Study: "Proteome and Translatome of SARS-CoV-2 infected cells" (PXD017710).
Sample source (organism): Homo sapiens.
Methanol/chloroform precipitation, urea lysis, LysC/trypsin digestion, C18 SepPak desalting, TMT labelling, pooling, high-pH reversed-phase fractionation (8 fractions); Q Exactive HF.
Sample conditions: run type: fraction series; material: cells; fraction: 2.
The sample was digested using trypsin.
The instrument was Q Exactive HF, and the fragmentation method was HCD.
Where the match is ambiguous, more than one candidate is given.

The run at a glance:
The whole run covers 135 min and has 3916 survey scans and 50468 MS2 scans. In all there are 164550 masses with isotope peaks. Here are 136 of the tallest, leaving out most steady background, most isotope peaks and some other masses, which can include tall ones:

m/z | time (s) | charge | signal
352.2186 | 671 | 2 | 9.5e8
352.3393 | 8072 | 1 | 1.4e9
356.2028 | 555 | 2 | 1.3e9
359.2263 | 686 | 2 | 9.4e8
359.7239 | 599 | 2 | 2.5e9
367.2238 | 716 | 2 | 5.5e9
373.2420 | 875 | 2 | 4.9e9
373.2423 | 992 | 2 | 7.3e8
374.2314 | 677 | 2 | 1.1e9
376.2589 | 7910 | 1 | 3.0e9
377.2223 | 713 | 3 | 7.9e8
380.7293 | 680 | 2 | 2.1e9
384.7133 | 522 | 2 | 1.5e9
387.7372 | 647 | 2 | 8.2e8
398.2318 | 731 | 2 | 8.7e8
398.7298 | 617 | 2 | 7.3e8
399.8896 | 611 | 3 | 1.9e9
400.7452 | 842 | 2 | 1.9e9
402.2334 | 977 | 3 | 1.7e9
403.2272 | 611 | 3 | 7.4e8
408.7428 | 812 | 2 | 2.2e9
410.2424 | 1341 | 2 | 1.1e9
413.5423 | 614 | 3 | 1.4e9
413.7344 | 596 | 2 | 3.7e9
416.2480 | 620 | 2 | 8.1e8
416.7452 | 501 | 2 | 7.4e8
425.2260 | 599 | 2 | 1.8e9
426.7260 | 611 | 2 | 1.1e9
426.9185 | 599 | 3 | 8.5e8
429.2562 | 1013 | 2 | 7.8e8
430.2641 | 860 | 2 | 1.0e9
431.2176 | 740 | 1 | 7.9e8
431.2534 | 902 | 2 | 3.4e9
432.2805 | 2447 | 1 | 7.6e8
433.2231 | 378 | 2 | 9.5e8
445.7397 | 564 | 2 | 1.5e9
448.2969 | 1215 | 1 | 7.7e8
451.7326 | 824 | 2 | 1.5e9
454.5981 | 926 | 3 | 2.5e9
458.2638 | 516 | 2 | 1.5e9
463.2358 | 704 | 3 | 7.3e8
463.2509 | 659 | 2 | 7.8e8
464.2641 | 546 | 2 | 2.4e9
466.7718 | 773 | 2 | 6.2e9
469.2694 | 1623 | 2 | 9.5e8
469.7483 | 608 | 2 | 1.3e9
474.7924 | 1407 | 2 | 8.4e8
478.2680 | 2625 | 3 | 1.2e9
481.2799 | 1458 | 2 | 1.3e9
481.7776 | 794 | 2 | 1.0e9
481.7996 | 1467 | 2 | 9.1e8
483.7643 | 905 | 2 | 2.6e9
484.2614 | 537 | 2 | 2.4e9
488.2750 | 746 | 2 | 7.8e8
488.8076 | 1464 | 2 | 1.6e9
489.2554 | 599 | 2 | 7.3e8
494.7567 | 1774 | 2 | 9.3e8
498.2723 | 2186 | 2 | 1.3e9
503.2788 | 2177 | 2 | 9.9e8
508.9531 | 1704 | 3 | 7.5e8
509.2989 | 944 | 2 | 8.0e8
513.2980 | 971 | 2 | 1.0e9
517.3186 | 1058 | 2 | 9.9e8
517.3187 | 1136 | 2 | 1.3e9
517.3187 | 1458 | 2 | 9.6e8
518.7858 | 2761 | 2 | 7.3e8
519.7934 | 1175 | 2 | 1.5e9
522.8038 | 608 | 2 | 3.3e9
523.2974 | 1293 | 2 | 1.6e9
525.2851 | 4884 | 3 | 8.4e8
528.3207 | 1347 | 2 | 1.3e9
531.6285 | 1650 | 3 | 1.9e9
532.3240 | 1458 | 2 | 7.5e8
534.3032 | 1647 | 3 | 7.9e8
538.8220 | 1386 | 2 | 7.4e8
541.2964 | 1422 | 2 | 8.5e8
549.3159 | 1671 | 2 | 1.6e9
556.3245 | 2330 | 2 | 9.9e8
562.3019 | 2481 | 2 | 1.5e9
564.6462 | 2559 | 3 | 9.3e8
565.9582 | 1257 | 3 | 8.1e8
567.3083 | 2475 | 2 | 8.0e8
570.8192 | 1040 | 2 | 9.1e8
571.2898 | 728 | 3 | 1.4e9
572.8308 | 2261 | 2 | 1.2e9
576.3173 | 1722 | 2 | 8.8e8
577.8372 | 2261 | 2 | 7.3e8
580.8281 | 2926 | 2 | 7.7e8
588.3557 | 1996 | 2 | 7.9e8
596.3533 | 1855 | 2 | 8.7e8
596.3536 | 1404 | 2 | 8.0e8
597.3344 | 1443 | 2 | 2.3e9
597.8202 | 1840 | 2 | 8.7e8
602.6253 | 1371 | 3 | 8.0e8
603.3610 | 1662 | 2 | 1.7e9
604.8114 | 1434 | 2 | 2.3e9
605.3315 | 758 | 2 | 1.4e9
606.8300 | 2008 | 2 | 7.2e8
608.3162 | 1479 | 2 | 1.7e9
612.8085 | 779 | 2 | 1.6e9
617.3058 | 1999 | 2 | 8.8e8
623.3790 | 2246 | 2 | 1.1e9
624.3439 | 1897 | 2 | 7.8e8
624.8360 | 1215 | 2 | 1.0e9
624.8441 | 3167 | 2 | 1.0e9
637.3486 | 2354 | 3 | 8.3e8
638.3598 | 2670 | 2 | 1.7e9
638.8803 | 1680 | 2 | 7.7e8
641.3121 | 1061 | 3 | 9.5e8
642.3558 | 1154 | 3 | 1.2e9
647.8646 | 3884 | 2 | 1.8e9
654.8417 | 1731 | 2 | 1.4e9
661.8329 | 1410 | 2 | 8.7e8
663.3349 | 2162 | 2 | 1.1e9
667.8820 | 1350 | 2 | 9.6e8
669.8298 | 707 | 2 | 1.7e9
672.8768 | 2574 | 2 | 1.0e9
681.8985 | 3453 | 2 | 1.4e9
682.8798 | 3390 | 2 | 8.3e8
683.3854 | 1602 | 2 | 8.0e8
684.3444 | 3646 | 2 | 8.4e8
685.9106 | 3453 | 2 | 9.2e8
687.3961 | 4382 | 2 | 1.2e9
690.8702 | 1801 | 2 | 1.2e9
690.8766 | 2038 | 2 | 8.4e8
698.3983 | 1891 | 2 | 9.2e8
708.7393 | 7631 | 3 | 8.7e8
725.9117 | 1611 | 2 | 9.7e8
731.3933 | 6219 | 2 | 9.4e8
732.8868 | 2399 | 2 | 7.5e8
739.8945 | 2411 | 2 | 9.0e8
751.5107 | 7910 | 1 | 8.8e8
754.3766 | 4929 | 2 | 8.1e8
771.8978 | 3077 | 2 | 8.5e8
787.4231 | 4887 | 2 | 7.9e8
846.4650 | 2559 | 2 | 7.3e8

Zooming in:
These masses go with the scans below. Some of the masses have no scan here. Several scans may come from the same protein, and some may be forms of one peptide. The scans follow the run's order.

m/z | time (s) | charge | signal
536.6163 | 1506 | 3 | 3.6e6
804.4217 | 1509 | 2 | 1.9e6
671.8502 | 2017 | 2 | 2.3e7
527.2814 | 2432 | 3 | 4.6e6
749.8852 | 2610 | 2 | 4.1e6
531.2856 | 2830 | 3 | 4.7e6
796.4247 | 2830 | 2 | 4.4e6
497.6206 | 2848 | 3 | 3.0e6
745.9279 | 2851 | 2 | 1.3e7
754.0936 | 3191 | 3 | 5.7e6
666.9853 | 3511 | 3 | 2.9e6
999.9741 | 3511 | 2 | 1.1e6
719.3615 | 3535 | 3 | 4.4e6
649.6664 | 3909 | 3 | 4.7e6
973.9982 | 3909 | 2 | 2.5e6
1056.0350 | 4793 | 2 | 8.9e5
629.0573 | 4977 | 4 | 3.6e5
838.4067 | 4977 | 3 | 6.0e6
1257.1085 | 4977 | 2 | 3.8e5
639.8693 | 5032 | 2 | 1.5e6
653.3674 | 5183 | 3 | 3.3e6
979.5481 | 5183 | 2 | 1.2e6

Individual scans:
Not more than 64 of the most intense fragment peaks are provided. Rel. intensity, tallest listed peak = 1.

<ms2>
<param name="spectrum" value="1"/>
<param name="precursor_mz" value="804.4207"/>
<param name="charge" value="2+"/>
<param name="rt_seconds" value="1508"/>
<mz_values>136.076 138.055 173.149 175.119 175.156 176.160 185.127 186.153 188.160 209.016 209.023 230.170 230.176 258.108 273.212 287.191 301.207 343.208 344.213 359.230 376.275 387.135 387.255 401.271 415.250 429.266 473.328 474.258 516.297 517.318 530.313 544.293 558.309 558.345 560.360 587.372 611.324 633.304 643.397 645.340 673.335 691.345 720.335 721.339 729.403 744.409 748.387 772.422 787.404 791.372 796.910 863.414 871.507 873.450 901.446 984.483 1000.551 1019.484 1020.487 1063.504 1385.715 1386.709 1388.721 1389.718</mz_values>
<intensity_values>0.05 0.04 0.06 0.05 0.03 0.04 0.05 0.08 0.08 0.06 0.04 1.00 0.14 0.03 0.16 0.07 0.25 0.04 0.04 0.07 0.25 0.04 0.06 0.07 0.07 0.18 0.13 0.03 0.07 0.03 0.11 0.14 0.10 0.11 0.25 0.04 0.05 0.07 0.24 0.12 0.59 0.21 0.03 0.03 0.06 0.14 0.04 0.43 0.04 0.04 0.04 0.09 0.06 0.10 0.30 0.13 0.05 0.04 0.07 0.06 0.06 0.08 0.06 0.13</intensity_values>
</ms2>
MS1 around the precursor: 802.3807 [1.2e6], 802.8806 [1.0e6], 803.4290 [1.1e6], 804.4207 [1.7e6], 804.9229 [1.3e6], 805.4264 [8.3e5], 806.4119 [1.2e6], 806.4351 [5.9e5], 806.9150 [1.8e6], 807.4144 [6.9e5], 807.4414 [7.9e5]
Sequence: [+229.1629]-GQEEVEM[+15.9949]PSK[+229.1629], probability 98%
Peak identities: 230.170 = whole tag; 287.191 = b1; 376.275 = y1; 387.255 = a2; 415.250 = b2; 516.297 = a3; 544.293 = b3; 560.360 = y3; 643.397 = y4-CH4SO; 645.340 = a4; 673.335 = b4; 772.422 = p-CH4SO++; 871.507 = y6-CH4SO; 873.450 = a6; 901.446 = b6; 984.483 = b7-CH4SO; 1000.551 = y7-CH4SO

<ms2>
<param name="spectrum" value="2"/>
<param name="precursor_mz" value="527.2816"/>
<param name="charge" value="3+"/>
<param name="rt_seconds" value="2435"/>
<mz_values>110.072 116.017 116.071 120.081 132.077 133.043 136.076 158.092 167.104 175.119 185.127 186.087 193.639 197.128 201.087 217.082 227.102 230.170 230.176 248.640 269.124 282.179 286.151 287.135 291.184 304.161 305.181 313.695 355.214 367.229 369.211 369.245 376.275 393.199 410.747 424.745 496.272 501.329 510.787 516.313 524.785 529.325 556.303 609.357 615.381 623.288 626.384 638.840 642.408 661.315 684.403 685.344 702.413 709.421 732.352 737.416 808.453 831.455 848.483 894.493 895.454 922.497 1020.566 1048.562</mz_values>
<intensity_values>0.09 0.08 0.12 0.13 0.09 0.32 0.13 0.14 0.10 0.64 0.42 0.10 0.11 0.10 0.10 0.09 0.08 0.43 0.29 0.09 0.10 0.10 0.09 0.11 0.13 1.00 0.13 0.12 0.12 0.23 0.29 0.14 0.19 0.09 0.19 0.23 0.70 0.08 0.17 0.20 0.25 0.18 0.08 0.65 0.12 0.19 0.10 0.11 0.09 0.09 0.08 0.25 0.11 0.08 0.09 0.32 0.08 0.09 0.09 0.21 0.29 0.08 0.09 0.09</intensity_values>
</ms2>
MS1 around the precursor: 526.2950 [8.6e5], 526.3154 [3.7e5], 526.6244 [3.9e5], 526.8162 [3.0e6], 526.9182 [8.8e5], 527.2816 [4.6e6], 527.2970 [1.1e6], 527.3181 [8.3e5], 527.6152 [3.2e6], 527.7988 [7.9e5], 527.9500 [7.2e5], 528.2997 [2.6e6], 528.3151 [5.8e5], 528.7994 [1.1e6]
Sequence: [+229.1629]-RFVSEAELDER, probability 99%
Peak identities: 120.081 = imm F; 158.092 = y1-NH3; 175.119 = y1; 193.639 = b1++; 230.170 = whole tag; 286.151 = y2-H2O; 287.135 = y2-NH3; 304.161 = y2; 424.745 = b5++; 516.313 = b2-NH3; 524.785 = b7++; 615.381 = b3-NH3; 638.840 = b9++; 661.315 = y5; 702.413 = b4-NH3; 732.352 = y6; 831.455 = b5-NH3; 848.483 = b5; 1020.566 = a7; 1048.562 = b7

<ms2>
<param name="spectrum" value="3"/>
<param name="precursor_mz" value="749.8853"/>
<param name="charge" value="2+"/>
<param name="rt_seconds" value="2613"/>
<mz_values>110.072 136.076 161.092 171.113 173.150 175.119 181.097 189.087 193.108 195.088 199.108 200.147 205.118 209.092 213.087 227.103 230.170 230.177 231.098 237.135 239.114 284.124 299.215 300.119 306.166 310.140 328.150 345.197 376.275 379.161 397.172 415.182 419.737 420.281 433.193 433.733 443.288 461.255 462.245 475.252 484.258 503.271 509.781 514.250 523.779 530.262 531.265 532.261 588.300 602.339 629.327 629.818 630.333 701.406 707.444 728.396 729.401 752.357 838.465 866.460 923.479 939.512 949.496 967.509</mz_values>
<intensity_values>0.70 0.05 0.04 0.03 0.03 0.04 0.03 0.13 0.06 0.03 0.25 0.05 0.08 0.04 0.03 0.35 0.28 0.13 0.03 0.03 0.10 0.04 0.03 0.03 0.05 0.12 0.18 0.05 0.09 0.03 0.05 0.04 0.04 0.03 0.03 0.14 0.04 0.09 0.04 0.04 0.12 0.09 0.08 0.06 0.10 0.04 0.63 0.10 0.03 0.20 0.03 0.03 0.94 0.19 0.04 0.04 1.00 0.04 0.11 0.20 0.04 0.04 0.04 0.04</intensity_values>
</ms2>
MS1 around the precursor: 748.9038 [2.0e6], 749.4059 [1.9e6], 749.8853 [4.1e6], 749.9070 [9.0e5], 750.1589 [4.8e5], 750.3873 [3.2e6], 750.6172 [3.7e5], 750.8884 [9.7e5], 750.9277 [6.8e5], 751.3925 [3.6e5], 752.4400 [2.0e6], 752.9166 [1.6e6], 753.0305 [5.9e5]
Sequence: [+229.1629]-N[+0.9840]GEVVHTPETSV, probability 99%
Peak identities: 110.072 = imm H; 161.092 = internal TS-CO; 171.113 = internal TP-CO; 181.097 = internal TP-H2O; 189.087 = internal TS; 199.108 = internal TP; 205.118 = y2; 209.092 = internal PE-H2O; 213.087 = internal ET-H2O; 227.103 = internal PE; 230.170 = whole tag; 231.098 = internal ET; 237.135 = internal VH; 239.114 = internal HT; 306.166 = y3; 310.140 = internal TPE-H2O; 328.150 = internal TPE; 345.197 = b1; 415.182 = internal PETS; 433.733 = b6++; 475.252 = b7-H2O++; 484.258 = b7++; 503.271 = a3; 514.250 = y5-H2O; 523.779 = b8-H2O++; 531.265 = b3; 532.261 = y5; 588.300 = b9-H2O++; 602.339 = a4; 630.333 = b4; 701.406 = a5; 729.401 = b5; 752.357 = y7-H2O; 838.465 = a6; 866.460 = b6; 939.512 = a7; 949.496 = b7-H2O; 967.509 = b7

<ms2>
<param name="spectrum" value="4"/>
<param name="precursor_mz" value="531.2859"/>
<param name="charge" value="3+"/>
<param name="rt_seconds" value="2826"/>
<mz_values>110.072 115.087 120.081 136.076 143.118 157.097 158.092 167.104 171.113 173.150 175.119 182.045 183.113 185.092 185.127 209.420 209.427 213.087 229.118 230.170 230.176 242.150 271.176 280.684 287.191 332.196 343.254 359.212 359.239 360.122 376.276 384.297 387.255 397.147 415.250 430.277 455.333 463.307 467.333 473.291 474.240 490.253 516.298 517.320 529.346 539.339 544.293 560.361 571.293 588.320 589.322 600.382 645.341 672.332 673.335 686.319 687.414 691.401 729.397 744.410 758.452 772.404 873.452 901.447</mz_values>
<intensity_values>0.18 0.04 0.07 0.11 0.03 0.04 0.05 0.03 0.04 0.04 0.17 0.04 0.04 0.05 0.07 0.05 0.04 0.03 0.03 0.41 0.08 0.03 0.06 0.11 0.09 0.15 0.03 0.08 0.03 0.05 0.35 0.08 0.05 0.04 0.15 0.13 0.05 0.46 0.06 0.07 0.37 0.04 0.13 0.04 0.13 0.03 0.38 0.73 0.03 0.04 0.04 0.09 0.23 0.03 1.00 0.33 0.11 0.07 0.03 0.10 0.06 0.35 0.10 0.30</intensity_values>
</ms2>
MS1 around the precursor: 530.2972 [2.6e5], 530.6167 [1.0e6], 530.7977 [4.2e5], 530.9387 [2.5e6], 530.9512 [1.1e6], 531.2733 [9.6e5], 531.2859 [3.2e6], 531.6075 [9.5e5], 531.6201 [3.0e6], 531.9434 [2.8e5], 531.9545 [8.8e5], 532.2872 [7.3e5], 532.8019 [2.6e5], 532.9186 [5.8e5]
Against scan 1, this peptide measures about 15.99 Da lighter. The peaks in common include that scan's b1, b2, b3, b4, b6, y1 and y3.
Sequence: [+229.1629]-GQEEVEMPSK[+229.1629], probability 99%
Peak identities: 157.097 = internal PS-CO; 185.092 = internal PS; 229.118 = internal EV; 230.170 = whole tag; 280.684 = y3++; 287.191 = b1; 376.276 = y1; 387.255 = a2; 415.250 = b2; 463.307 = y2; 516.298 = a3; 544.293 = b3; 560.361 = y3; 645.341 = a4; 673.335 = b4; 691.401 = y4; 744.410 = a5; 772.404 = b5; 873.452 = a6; 901.447 = b6

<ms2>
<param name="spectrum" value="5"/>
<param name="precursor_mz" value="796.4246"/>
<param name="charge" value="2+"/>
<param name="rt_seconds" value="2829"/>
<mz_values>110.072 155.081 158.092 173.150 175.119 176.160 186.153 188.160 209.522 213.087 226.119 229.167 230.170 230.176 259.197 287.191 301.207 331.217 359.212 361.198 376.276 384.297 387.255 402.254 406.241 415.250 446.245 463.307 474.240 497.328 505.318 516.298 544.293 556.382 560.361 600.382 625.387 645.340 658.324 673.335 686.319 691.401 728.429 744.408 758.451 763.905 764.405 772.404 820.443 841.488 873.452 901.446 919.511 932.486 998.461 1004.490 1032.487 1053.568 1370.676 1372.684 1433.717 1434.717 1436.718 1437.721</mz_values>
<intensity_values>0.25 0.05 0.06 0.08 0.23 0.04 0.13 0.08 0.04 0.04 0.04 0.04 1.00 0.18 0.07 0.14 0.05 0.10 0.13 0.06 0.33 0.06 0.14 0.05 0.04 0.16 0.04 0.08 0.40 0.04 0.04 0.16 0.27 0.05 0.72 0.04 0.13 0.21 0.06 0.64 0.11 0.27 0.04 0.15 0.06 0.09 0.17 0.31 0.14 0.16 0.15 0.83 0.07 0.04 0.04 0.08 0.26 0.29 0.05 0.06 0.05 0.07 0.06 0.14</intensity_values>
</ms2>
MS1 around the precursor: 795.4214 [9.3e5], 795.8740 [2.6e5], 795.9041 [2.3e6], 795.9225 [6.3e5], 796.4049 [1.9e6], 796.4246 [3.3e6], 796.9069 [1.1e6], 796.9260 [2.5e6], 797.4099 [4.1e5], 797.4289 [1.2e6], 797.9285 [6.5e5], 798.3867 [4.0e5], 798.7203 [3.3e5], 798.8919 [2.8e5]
Same neutral mass as scan 4, at another charge and at about the same time. Shared peaks include scan 4's b3, b4, b5, b6, y1, y2, y3 and y4.
Sequence: [+229.1629]-GQEEVEMPSK[+229.1629], probability 99%
Peak identities: 230.170 = whole tag; 259.197 = a1; 287.191 = b1; 376.276 = y1; 387.255 = a2; 415.250 = b2; 463.307 = y2; 516.298 = a3; 544.293 = b3; 560.361 = y3; 645.340 = a4; 673.335 = b4; 691.401 = y4; 744.408 = a5; 772.404 = b5; 820.443 = y5; 873.452 = a6; 901.446 = b6; 919.511 = y6; 1004.490 = a7; 1032.487 = b7

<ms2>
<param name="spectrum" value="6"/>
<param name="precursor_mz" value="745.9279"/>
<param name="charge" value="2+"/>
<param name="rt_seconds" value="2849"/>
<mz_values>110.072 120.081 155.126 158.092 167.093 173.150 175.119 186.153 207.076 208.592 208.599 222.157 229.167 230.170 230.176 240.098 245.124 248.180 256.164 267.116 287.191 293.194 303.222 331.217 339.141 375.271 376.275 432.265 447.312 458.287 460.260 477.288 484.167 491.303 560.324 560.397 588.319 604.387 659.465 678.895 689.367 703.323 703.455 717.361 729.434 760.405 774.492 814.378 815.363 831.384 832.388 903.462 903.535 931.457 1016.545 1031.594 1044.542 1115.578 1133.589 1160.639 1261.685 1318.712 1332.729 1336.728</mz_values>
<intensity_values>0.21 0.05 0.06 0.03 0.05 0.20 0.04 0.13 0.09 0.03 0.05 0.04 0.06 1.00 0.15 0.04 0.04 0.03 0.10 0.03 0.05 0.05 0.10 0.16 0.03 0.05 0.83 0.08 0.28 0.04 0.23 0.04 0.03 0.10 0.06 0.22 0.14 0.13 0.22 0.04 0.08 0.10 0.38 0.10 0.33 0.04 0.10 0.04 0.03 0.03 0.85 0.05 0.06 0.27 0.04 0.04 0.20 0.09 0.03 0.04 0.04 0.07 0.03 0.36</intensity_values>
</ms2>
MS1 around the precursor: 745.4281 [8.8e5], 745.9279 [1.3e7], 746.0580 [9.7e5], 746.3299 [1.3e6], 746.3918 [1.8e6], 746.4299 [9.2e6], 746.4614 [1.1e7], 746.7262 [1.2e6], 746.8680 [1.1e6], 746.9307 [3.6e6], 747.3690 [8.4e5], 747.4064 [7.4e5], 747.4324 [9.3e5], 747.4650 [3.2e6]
Sequence: [+229.1629]-TEQEDVLAK[+229.1629], probability 99%
Peak identities: 230.170 = whole tag; 303.222 = a1; 331.217 = b1; 376.275 = y1; 432.265 = a2; 447.312 = y2; 460.260 = b2; 560.324 = a3; 560.397 = y3; 588.319 = b3; 659.465 = y4; 689.367 = a4; 717.361 = b4; 774.492 = y5; 814.378 = b5-H2O; 815.363 = b5-NH3; 832.388 = b5; 903.462 = a6; 903.535 = y6; 931.457 = b6; 1016.545 = a7; 1031.594 = y7; 1044.542 = b7; 1115.578 = b8; 1160.639 = y8

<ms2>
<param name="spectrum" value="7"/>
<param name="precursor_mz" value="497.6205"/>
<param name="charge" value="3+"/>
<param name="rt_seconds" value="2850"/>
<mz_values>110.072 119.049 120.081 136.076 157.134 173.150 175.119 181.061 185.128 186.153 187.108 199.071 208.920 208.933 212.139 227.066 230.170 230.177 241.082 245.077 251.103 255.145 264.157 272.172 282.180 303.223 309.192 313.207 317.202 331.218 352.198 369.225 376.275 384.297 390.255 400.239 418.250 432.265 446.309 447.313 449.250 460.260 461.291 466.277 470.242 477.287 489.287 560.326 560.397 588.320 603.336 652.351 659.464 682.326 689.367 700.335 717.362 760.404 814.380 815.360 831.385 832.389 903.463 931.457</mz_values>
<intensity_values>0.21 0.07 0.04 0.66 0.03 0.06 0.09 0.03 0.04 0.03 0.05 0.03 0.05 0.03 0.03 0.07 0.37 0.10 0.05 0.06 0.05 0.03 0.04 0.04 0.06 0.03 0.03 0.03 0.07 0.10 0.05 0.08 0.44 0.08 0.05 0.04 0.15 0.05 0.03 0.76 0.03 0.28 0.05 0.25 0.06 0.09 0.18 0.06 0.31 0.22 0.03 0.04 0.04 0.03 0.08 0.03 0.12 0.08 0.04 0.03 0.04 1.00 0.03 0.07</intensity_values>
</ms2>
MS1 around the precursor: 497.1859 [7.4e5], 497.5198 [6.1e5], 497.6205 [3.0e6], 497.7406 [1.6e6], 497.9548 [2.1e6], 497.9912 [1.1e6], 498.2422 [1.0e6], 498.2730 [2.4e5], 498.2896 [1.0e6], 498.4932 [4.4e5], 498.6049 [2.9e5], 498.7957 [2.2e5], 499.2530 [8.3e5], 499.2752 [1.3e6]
Same neutral mass as scan 6, in a different charge state and at about the same time. Shared peaks include that scan's b3, b4, b5, b6, y1, y2, y3 and y4.
Sequence: [+229.1629]-TEQEDVLAK[+229.1629], probability 99%
Peak identities: 157.134 = internal LA-CO; 185.128 = internal LA; 227.066 = internal ED-H2O; 230.170 = whole tag; 245.077 = internal ED; 303.223 = a1; 331.218 = b1; 376.275 = y1; 432.265 = a2; 447.313 = y2; 460.260 = b2; 560.326 = a3; 560.397 = y3; 588.320 = b3; 659.464 = y4; 689.367 = a4; 700.335 = b4-NH3; 717.362 = b4; 814.380 = b5-H2O; 815.360 = b5-NH3; 832.389 = b5; 903.463 = a6; 931.457 = b6
Likely also present: [+229.1629]-STAYEDYYYHPPPR, 4+, precursor 497.74. Ions: 175.119 = y1; 272.172 = y2; 369.225 = y3; 418.250 = b2; 466.277 = y4; 489.287 = b3; 603.336 = y5; 652.351 = b4

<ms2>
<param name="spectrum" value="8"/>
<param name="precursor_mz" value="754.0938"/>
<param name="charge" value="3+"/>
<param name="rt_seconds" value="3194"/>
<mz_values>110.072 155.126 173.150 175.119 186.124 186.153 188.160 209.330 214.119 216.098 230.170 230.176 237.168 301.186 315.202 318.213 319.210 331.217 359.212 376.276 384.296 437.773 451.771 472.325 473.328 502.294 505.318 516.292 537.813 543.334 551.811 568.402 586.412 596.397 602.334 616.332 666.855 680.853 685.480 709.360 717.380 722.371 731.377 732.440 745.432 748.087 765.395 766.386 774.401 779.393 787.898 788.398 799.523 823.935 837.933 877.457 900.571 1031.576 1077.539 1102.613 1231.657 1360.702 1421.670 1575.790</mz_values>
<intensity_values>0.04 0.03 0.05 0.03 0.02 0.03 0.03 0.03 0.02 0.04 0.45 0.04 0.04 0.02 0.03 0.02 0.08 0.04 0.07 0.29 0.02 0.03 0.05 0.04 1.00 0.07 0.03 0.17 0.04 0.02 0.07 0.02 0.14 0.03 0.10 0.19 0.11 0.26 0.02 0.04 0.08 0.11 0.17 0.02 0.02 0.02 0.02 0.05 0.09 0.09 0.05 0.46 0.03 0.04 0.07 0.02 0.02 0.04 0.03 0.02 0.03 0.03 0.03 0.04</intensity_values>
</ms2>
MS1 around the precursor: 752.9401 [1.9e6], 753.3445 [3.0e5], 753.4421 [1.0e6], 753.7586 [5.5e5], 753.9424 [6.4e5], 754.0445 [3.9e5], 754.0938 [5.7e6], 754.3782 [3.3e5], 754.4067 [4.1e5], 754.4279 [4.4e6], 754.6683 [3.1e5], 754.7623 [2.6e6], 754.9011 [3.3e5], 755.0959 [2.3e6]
Sequence: [+229.1629]-EGK[+229.1629]EEAEETNVLPK[+229.1629], probability 99%
Peak identities: 186.124 = internal NV-CO; 214.119 = internal NV; 216.098 = internal TN; 230.170 = whole tag; 237.168 = y2++; 331.217 = a1; 359.212 = b1; 376.276 = y1; 451.771 = b4++; 473.328 = y2; 516.292 = b5++; 551.811 = b6++; 568.402 = y3-H2O; 586.412 = y3; 616.332 = b7++; 680.853 = b8++; 685.480 = y4; 722.371 = b9-H2O++; 731.377 = b9++; 748.087 = p-H2O+++; 779.393 = b10-H2O++; 788.398 = b10++; 799.523 = y5; 837.933 = b11++; 900.571 = y6; 1031.576 = b5; 1102.613 = b6; 1231.657 = b7; 1360.702 = b8; 1575.790 = b10

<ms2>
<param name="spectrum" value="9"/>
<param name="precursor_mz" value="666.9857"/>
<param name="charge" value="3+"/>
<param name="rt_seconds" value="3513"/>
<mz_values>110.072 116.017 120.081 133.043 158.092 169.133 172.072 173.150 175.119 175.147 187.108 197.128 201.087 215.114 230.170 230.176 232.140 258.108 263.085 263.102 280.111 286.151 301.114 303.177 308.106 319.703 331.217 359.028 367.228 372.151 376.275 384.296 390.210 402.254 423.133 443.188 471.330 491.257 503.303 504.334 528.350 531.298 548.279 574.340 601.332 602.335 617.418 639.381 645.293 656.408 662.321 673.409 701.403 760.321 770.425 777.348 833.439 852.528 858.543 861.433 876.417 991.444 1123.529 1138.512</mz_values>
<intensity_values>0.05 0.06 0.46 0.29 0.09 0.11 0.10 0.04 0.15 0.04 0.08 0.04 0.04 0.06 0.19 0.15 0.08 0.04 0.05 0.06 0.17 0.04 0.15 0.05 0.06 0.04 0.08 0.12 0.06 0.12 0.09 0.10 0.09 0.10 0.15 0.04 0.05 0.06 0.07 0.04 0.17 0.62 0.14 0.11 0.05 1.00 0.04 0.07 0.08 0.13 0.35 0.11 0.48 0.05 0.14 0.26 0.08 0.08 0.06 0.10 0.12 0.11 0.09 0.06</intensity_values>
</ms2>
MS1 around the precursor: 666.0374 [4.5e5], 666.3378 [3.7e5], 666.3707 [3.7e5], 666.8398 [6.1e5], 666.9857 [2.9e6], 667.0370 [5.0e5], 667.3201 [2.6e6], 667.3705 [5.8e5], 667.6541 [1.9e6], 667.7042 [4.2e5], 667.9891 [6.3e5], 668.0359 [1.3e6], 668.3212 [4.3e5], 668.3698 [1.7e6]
Sequence: [+229.1629]-TAEAVC[+57.0215]FDVDNGTSAGR, probability 99%
Peak identities: 120.081 = imm F; 133.043 = imm C(cam); 158.092 = y1-NH3; 172.072 = internal NG; 175.119 = y1; 201.087 = internal AE; 215.114 = y2-NH3; 230.170 = whole tag; 232.140 = y2; 263.102 = internal FD; 280.111 = internal C[+57.0215]F-CO; 286.151 = y3-NH3; 303.177 = y3; 308.106 = internal C[+57.0215]F; 331.217 = b1; 390.210 = y4; 402.254 = b2; 423.133 = internal C[+57.0215]FD; 491.257 = y5; 503.303 = a3; 531.298 = b3; 548.279 = y6; 574.340 = a4; 602.335 = b4; 645.293 = y7-NH3; 662.321 = y7; 673.409 = a5; 701.403 = b5; 760.321 = y8-NH3; 777.348 = y8; 833.439 = a6; 861.433 = b6; 876.417 = y9; 991.444 = y10; 1123.529 = b8; 1138.512 = y11

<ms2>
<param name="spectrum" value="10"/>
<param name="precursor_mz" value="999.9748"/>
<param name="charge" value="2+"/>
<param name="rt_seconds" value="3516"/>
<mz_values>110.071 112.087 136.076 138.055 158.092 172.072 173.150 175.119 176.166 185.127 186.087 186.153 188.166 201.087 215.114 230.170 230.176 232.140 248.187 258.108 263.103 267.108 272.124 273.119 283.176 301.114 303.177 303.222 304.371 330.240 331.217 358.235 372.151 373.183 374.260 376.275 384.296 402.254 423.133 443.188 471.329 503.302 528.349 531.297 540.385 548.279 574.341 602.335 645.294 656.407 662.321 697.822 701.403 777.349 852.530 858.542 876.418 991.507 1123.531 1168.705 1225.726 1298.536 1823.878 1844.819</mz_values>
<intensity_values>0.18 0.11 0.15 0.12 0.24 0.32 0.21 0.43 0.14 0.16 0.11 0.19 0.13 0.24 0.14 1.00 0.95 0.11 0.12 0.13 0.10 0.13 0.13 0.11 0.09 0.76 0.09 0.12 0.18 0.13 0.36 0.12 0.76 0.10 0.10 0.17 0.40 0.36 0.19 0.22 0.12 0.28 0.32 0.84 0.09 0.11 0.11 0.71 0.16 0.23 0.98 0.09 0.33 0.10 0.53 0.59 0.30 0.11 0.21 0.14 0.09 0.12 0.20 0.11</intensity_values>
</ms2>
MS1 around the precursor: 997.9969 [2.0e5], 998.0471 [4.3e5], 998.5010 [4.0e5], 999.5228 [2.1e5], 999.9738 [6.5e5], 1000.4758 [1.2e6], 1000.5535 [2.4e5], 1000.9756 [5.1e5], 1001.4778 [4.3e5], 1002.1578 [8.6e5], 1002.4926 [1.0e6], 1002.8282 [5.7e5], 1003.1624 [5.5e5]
The same neutral mass as scan 9, in a different charge state and at about the same time. Shared peaks include scan 9's b8, y1, y2, y3, y6, y7, y8 and y9.
Sequence: [+229.1629]-TAEAVC[+57.0215]FDVDNGTSAGR, probability 99%
Peak identities: 112.087 = imm R-NH3; 158.092 = y1-NH3; 175.119 = y1; 215.114 = y2-NH3; 230.170 = whole tag; 232.140 = y2; 272.124 = internal AEA; 273.119 = internal NGT; 303.177 = y3; 303.222 = a1; 331.217 = b1; 373.183 = y4-NH3; 374.260 = a2; 402.254 = b2; 423.133 = internal C[+57.0215]FD; 503.302 = a3; 531.297 = b3; 548.279 = y6; 574.341 = a4; 602.335 = b4; 645.294 = y7-NH3; 662.321 = y7; 701.403 = b5; 777.349 = y8; 876.418 = y9; 1123.531 = b8; 1298.536 = y12

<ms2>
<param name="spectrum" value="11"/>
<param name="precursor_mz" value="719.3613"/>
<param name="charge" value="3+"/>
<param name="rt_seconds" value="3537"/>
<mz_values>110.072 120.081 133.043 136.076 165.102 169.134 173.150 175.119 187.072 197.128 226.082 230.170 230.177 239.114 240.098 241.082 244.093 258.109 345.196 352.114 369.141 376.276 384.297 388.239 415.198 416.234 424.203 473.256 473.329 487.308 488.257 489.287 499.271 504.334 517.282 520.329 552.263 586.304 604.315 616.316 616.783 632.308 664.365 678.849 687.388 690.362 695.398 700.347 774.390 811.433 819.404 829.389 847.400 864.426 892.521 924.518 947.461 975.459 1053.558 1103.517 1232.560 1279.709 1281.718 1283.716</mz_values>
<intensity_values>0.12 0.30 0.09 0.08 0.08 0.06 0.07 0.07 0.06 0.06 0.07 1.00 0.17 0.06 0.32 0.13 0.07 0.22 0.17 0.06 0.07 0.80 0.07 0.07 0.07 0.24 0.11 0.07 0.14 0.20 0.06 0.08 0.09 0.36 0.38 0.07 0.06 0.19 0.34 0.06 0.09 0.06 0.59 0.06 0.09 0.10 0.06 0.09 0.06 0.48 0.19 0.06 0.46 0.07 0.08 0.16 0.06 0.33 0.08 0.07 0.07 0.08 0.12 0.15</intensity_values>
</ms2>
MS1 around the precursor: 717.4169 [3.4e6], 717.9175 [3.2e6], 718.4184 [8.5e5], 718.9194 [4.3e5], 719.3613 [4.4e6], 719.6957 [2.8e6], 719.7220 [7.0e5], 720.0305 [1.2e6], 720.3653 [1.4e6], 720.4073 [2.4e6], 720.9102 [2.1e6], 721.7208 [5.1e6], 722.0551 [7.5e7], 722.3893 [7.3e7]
Sequence: [+229.1629]-DATSNEQQELFC[+57.0215]QK[+229.1629], probability 99%
Peak identities: 120.081 = imm F; 133.043 = imm C(cam); 226.082 = internal NE-H2O; 230.170 = whole tag; 240.098 = internal EQ-H2O; 244.093 = internal NE; 258.109 = internal EQ; 345.196 = b1; 376.276 = y1; 388.239 = a2; 416.234 = b2; 487.308 = y2-NH3; 489.287 = a3; 499.271 = b3-H2O; 504.334 = y2; 517.282 = b3; 586.304 = b4-H2O; 604.315 = b4; 664.365 = y3; 700.347 = b5-H2O; 811.433 = y4; 819.404 = a6; 829.389 = b6-H2O; 847.400 = b6; 924.518 = y5; 947.461 = a7; 975.459 = b7; 1053.558 = y6; 1103.517 = b8; 1232.560 = b9

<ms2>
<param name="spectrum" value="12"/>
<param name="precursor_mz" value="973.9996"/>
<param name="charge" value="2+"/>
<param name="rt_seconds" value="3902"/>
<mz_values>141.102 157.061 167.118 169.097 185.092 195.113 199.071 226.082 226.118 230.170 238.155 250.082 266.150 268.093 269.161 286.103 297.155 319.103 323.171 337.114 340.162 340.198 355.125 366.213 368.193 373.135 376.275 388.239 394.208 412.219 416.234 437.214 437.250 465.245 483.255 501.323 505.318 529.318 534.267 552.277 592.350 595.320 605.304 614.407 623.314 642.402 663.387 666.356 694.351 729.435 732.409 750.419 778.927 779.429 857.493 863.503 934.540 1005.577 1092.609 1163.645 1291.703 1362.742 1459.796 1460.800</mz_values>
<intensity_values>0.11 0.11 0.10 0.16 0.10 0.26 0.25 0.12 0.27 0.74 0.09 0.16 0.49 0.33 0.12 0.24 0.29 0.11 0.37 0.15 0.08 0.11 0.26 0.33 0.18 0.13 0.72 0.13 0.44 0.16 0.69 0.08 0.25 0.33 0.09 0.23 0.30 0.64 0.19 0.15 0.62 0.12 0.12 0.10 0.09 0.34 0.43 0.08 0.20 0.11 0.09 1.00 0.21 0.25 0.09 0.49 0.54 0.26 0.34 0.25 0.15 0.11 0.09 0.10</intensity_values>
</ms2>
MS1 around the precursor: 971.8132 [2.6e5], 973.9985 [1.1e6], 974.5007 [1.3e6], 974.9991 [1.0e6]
Sequence: [+42.0106]-SSSSPPAGAASAAISASEK[+229.1629], probability 99%
Peak identities: 199.071 = b2-H2O; 226.118 = internal PAG; 230.170 = whole tag; 266.150 = internal PPA; 286.103 = b3-H2O; 297.155 = internal PAGA; 323.171 = internal PPAG; 368.193 = internal PAGAA; 373.135 = b4-H2O; 376.275 = y1; 394.208 = internal PPAGA; 465.245 = internal PPAGAA; 505.318 = y2; 592.350 = y3; 663.387 = y4; 732.409 = y5-H2O; 750.419 = y5; 778.927 = y15++; 779.429 = y15++ M+1; 863.503 = y6; 934.540 = y7; 1005.577 = y8; 1092.609 = y9; 1163.645 = y10; 1291.703 = y12; 1362.742 = y13; 1459.796 = y14; 1460.800 = y14 M+1

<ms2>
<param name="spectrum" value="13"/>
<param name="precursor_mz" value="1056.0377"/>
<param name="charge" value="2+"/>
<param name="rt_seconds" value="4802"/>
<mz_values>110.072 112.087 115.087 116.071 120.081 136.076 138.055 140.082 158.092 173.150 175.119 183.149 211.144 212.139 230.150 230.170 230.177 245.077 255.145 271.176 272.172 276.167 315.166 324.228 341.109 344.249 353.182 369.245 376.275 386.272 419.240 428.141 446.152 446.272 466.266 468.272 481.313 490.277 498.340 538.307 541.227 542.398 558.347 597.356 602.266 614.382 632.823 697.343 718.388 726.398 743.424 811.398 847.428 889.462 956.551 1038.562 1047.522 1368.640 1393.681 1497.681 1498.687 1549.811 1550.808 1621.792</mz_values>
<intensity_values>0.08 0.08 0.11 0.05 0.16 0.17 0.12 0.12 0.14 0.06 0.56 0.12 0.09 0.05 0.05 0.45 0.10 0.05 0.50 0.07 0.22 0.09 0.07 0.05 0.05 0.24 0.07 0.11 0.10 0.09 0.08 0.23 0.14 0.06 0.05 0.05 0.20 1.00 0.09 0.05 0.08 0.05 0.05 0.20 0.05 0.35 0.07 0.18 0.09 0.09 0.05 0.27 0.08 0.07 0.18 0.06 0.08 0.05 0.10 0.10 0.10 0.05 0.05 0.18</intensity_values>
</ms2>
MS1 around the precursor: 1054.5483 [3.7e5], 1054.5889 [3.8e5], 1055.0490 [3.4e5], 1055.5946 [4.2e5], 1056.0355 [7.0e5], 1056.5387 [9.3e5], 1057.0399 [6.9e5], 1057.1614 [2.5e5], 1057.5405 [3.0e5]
Sequence: [+229.1629]-RLDEYTQEEIDAFPR, probability 99%
Peak identities: 112.087 = imm R-NH3; 120.081 = imm F; 136.076 = imm Y; 158.092 = y1-NH3; 175.119 = y1; 230.170 = whole tag; 245.077 = internal DE; 255.145 = y2-NH3; 272.172 = y2; 386.272 = b1; 419.240 = y3; 490.277 = y4; 597.356 = b3-NH3; 614.382 = b3; 632.823 = b8++; 697.343 = b9++; 718.388 = y6; 726.398 = b4-NH3; 743.424 = b4; 811.398 = b11++; 847.428 = y7; 889.462 = b5-NH3; 1047.522 = p-NH3++; 1368.640 = y11; 1393.681 = b9; 1497.681 = y12; 1498.687 = y12 M+1; 1621.792 = b11

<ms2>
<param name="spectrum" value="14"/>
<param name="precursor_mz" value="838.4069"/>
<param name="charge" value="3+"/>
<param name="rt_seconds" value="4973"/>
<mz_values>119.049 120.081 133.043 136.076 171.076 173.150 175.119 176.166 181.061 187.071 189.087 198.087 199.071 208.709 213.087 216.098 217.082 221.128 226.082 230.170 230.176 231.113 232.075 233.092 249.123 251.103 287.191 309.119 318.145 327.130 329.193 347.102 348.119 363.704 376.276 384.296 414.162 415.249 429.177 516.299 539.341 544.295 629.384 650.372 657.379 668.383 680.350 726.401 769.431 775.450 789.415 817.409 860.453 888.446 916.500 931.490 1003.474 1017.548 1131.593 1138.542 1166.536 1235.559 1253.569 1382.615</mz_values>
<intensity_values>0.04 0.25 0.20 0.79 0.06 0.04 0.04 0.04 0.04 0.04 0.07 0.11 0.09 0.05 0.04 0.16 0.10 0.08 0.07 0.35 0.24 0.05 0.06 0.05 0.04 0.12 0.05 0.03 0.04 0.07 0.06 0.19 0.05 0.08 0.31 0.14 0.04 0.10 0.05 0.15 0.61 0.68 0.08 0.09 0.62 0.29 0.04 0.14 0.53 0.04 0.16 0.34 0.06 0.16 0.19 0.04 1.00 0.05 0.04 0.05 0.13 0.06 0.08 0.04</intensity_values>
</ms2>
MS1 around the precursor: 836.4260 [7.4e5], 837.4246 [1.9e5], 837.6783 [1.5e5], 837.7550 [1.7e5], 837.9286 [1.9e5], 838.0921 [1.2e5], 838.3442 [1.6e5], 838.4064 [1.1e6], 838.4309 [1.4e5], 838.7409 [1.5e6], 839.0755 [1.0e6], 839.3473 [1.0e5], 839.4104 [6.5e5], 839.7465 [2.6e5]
Sequence: [+229.1629]-GQELC[+57.0215]ADYSENTFTEYK[+229.1629], probability 99%
Peak identities: 120.081 = imm F; 133.043 = imm C(cam); 136.076 = imm Y; 187.071 = internal AD; 189.087 = internal SE-CO; 198.087 = internal NT-H2O; 199.071 = internal SE-H2O; 216.098 = internal NT; 217.082 = internal SE; 221.128 = internal TF-CO; 230.170 = whole tag; 231.113 = internal TF-H2O; 232.075 = internal C[+57.0215]A; 233.092 = internal YS-H2O; 249.123 = internal TF; 251.103 = internal YS; 287.191 = b1; 347.102 = internal C[+57.0215]AD; 376.276 = y1; 415.249 = b2; 516.299 = a3; 539.341 = y2; 544.295 = b3; 629.384 = a4; 650.372 = y3-H2O; 657.379 = b4; 668.383 = y3; 769.431 = y4; 789.415 = a5; 817.409 = b5; 860.453 = a6; 888.446 = b6; 916.500 = y5; 1003.474 = b7; 1017.548 = y6; 1131.593 = y7; 1138.542 = a8; 1166.536 = b8; 1235.559 = b9-H2O; 1253.569 = b9; 1382.615 = b10

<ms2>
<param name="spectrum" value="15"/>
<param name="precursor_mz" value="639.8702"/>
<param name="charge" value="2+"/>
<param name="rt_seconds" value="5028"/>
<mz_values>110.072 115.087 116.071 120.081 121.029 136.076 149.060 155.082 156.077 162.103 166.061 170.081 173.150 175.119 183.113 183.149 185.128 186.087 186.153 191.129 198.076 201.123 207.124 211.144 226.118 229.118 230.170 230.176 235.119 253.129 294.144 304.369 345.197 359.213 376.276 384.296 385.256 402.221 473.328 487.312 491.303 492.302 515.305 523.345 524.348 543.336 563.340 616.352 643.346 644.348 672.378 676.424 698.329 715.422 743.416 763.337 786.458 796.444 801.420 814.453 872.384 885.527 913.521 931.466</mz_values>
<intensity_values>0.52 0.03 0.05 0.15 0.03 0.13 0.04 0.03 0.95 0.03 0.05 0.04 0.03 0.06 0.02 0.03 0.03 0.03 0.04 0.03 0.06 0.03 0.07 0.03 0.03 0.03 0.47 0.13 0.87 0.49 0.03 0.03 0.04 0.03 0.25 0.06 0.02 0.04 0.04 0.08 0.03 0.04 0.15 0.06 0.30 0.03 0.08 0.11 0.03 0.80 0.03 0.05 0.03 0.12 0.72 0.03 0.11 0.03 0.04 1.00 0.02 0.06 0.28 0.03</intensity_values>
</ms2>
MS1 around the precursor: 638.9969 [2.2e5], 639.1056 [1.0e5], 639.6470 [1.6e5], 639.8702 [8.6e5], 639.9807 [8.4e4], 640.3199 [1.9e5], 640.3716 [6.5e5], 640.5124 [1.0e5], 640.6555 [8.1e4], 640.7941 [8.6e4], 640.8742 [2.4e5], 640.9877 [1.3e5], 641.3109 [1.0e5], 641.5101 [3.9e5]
Sequence: [+229.1629]-DGLEVAVLPH, probability 99%
Peak identities: 110.072 = imm H; 156.077 = y1; 183.149 = internal LP-CO; 201.123 = internal EV-CO; 211.144 = internal LP; 229.118 = internal EV; 230.170 = whole tag; 235.119 = y2-H2O; 253.129 = y2; 345.197 = b1; 402.221 = b2; 487.312 = a3; 515.305 = b3; 616.352 = a4; 644.348 = b4; 715.422 = a5; 743.416 = b5; 786.458 = a6; 796.444 = b6-H2O; 814.453 = b6; 885.527 = a7; 913.521 = b7

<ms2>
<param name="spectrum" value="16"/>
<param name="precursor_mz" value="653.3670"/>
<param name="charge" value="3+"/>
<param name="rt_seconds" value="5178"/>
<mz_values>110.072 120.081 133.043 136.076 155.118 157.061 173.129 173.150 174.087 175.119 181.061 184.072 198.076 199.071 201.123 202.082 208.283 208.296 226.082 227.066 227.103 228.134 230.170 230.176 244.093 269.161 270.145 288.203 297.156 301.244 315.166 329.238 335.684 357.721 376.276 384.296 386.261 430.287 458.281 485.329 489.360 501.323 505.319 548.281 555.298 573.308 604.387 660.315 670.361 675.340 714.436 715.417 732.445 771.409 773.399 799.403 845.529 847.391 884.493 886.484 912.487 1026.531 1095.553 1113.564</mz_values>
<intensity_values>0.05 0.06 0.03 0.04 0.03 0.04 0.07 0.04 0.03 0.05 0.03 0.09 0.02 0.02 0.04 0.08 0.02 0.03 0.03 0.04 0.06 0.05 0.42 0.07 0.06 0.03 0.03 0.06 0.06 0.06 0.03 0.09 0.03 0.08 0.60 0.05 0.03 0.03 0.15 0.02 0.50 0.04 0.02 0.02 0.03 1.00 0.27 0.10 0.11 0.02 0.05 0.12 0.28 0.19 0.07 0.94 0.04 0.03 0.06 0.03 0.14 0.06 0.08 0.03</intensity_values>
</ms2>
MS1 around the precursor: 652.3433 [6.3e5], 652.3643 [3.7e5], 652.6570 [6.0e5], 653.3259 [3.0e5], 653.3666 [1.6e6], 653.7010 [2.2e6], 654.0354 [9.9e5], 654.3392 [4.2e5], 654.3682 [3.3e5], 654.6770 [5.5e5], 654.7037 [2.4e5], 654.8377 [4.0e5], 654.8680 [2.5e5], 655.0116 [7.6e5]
Sequence: [+229.1629]-VEDPEINSIQDIK[+229.1629], probability 99%
Peak identities: 173.129 = internal SI-CO; 174.087 = internal NS-CO; 184.072 = internal NS-H2O; 201.123 = internal SI; 202.082 = internal NS; 227.103 = internal PE; 228.134 = internal IN; 230.170 = whole tag; 244.093 = internal QD; 297.156 = internal INS-H2O; 301.244 = a1; 315.166 = internal INS; 329.238 = b1; 357.721 = y4-H2O++; 376.276 = y1; 430.287 = a2; 458.281 = b2; 489.360 = y2; 555.298 = b3-H2O; 573.308 = b3; 604.387 = y3; 670.361 = b4; 714.436 = y4-H2O; 715.417 = y4-NH3; 732.445 = y4; 771.409 = a5; 799.403 = b5; 845.529 = y5; 884.493 = a6; 912.487 = b6; 1026.531 = b7; 1095.553 = b8-H2O; 1113.564 = b8
Likely also present: [+229.1629]-DNSNIILLGDSQGDLR, 3+, precursor 653.68. Ions: 175.119 = y1; 288.203 = y2; 660.315 = b4; 675.340 = y6; 773.399 = b5; 847.391 = y8; 886.484 = b6

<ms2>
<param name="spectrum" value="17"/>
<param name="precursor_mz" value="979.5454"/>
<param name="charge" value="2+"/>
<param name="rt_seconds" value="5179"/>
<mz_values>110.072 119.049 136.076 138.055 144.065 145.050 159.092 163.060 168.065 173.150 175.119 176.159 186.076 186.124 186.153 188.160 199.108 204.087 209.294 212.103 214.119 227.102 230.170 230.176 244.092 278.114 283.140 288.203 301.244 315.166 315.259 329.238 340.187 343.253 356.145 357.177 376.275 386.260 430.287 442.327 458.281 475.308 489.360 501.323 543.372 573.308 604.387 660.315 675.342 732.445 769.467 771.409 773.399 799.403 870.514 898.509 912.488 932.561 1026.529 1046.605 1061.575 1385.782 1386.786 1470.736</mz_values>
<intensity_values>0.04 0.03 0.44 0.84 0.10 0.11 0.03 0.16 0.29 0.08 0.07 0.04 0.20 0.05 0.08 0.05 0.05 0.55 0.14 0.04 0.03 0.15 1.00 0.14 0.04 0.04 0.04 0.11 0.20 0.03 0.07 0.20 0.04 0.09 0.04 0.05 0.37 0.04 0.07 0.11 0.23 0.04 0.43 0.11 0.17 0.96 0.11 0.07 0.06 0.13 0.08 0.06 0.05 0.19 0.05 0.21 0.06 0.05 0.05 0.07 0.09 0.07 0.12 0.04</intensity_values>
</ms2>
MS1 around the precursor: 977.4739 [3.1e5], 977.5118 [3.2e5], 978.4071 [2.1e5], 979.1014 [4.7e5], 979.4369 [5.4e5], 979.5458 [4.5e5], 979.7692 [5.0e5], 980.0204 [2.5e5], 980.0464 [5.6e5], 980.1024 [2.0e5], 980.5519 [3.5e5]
Same neutral mass as scan 16, in a different charge state and at about the same time. The peaks in common include scan 16's b3, b5, b6, b7, y1, y2, y3 and y4.
Sequence: [+229.1629]-VEDPEINSIQDIK[+229.1629], probability 99%
Peak identities: 230.170 = whole tag; 301.244 = a1; 315.166 = internal INS; 329.238 = b1; 340.187 = internal PEI; 357.177 = internal EIN; 376.275 = y1; 430.287 = a2; 458.281 = b2; 489.360 = y2; 573.308 = b3; 604.387 = y3; 732.445 = y4; 771.409 = a5; 799.403 = b5; 912.488 = b6; 932.561 = y6; 1026.529 = b7; 1046.605 = y7; 1385.782 = y10; 1386.786 = y10 M+1

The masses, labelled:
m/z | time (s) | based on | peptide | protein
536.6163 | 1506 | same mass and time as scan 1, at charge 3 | [+229.1629]-GQEEVEM[+15.9949]PSK[+229.1629] | PDCD11
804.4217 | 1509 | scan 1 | [+229.1629]-GQEEVEM[+15.9949]PSK[+229.1629] | PDCD11
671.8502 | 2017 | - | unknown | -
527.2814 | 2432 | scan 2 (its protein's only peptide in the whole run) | [+229.1629]-RFVSEAELDER | PSME3IP1 (rests on one peptide)
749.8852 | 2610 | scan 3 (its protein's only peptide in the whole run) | [+229.1629]-N[+0.9840]GEVVHTPETSV | SLC16A3 (rests on one peptide)
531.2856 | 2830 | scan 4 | [+229.1629]-GQEEVEMPSK[+229.1629] | PDCD11
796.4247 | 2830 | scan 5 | [+229.1629]-GQEEVEMPSK[+229.1629] | PDCD11
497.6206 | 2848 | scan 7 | [+229.1629]-TEQEDVLAK[+229.1629] | PDE4D (or a close relative)
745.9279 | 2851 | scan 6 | [+229.1629]-TEQEDVLAK[+229.1629] | PDE4D (or a close relative)
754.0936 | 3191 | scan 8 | [+229.1629]-EGK[+229.1629]EEAEETNVLPK[+229.1629] | PDCD11
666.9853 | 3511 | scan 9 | [+229.1629]-TAEAVC[+57.0215]FDVDNGTSAGR | PDE4D
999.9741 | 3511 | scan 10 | [+229.1629]-TAEAVC[+57.0215]FDVDNGTSAGR | PDE4D
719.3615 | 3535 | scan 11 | [+229.1629]-DATSNEQQELFC[+57.0215]QK[+229.1629] | PPP2R5A
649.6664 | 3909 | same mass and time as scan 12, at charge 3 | [+42.0106]-SSSSPPAGAASAAISASEK[+229.1629] | PPP2R5A
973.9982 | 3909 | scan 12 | [+42.0106]-SSSSPPAGAASAAISASEK[+229.1629] | PPP2R5A
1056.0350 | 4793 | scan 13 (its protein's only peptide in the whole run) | [+229.1629]-RLDEYTQEEIDAFPR | MRPL13 (rests on one peptide)
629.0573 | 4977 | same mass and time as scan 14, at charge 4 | [+229.1629]-GQELC[+57.0215]ADYSENTFTEYK[+229.1629] | GC of Bos taurus, a contaminant
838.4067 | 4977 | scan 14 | [+229.1629]-GQELC[+57.0215]ADYSENTFTEYK[+229.1629] | GC of Bos taurus, a contaminant
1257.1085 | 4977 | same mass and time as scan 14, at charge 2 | [+229.1629]-GQELC[+57.0215]ADYSENTFTEYK[+229.1629] | GC of Bos taurus, a contaminant
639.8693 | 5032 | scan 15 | [+229.1629]-DGLEVAVLPH | PDCD11
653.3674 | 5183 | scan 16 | [+229.1629]-VEDPEINSIQDIK[+229.1629] | PDCD11
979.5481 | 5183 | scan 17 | [+229.1629]-VEDPEINSIQDIK[+229.1629] | PDCD11

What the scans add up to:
- Scans 1, 4, 5, 8, 15, 16 and 17: 4 peptides of Protein RRP5 homolog (PDCD11, Q14690). These scans cover residues 649-658, 1310-1322, 1446-1455 and 1506-1519 of its 1871 residues.
- Scans 6, 7, 9 and 10: 2 peptides of Isoform 9 of 3',5'-cyclic-AMP phosphodiesterase 4D (PDE4D, Q08499-10). These scans cover residues 17-33 and 258-266 of its 679 residues. 1 of the peptides could also come from a close relative.
- Scans 11 and 12: 2 peptides of Serine/threonine-protein phosphatase 2A 56 kDa regulatory subunit alpha isoform (PPP2R5A, Q15172). These scans cover residues 2-20 and 61-74 of its 486 residues.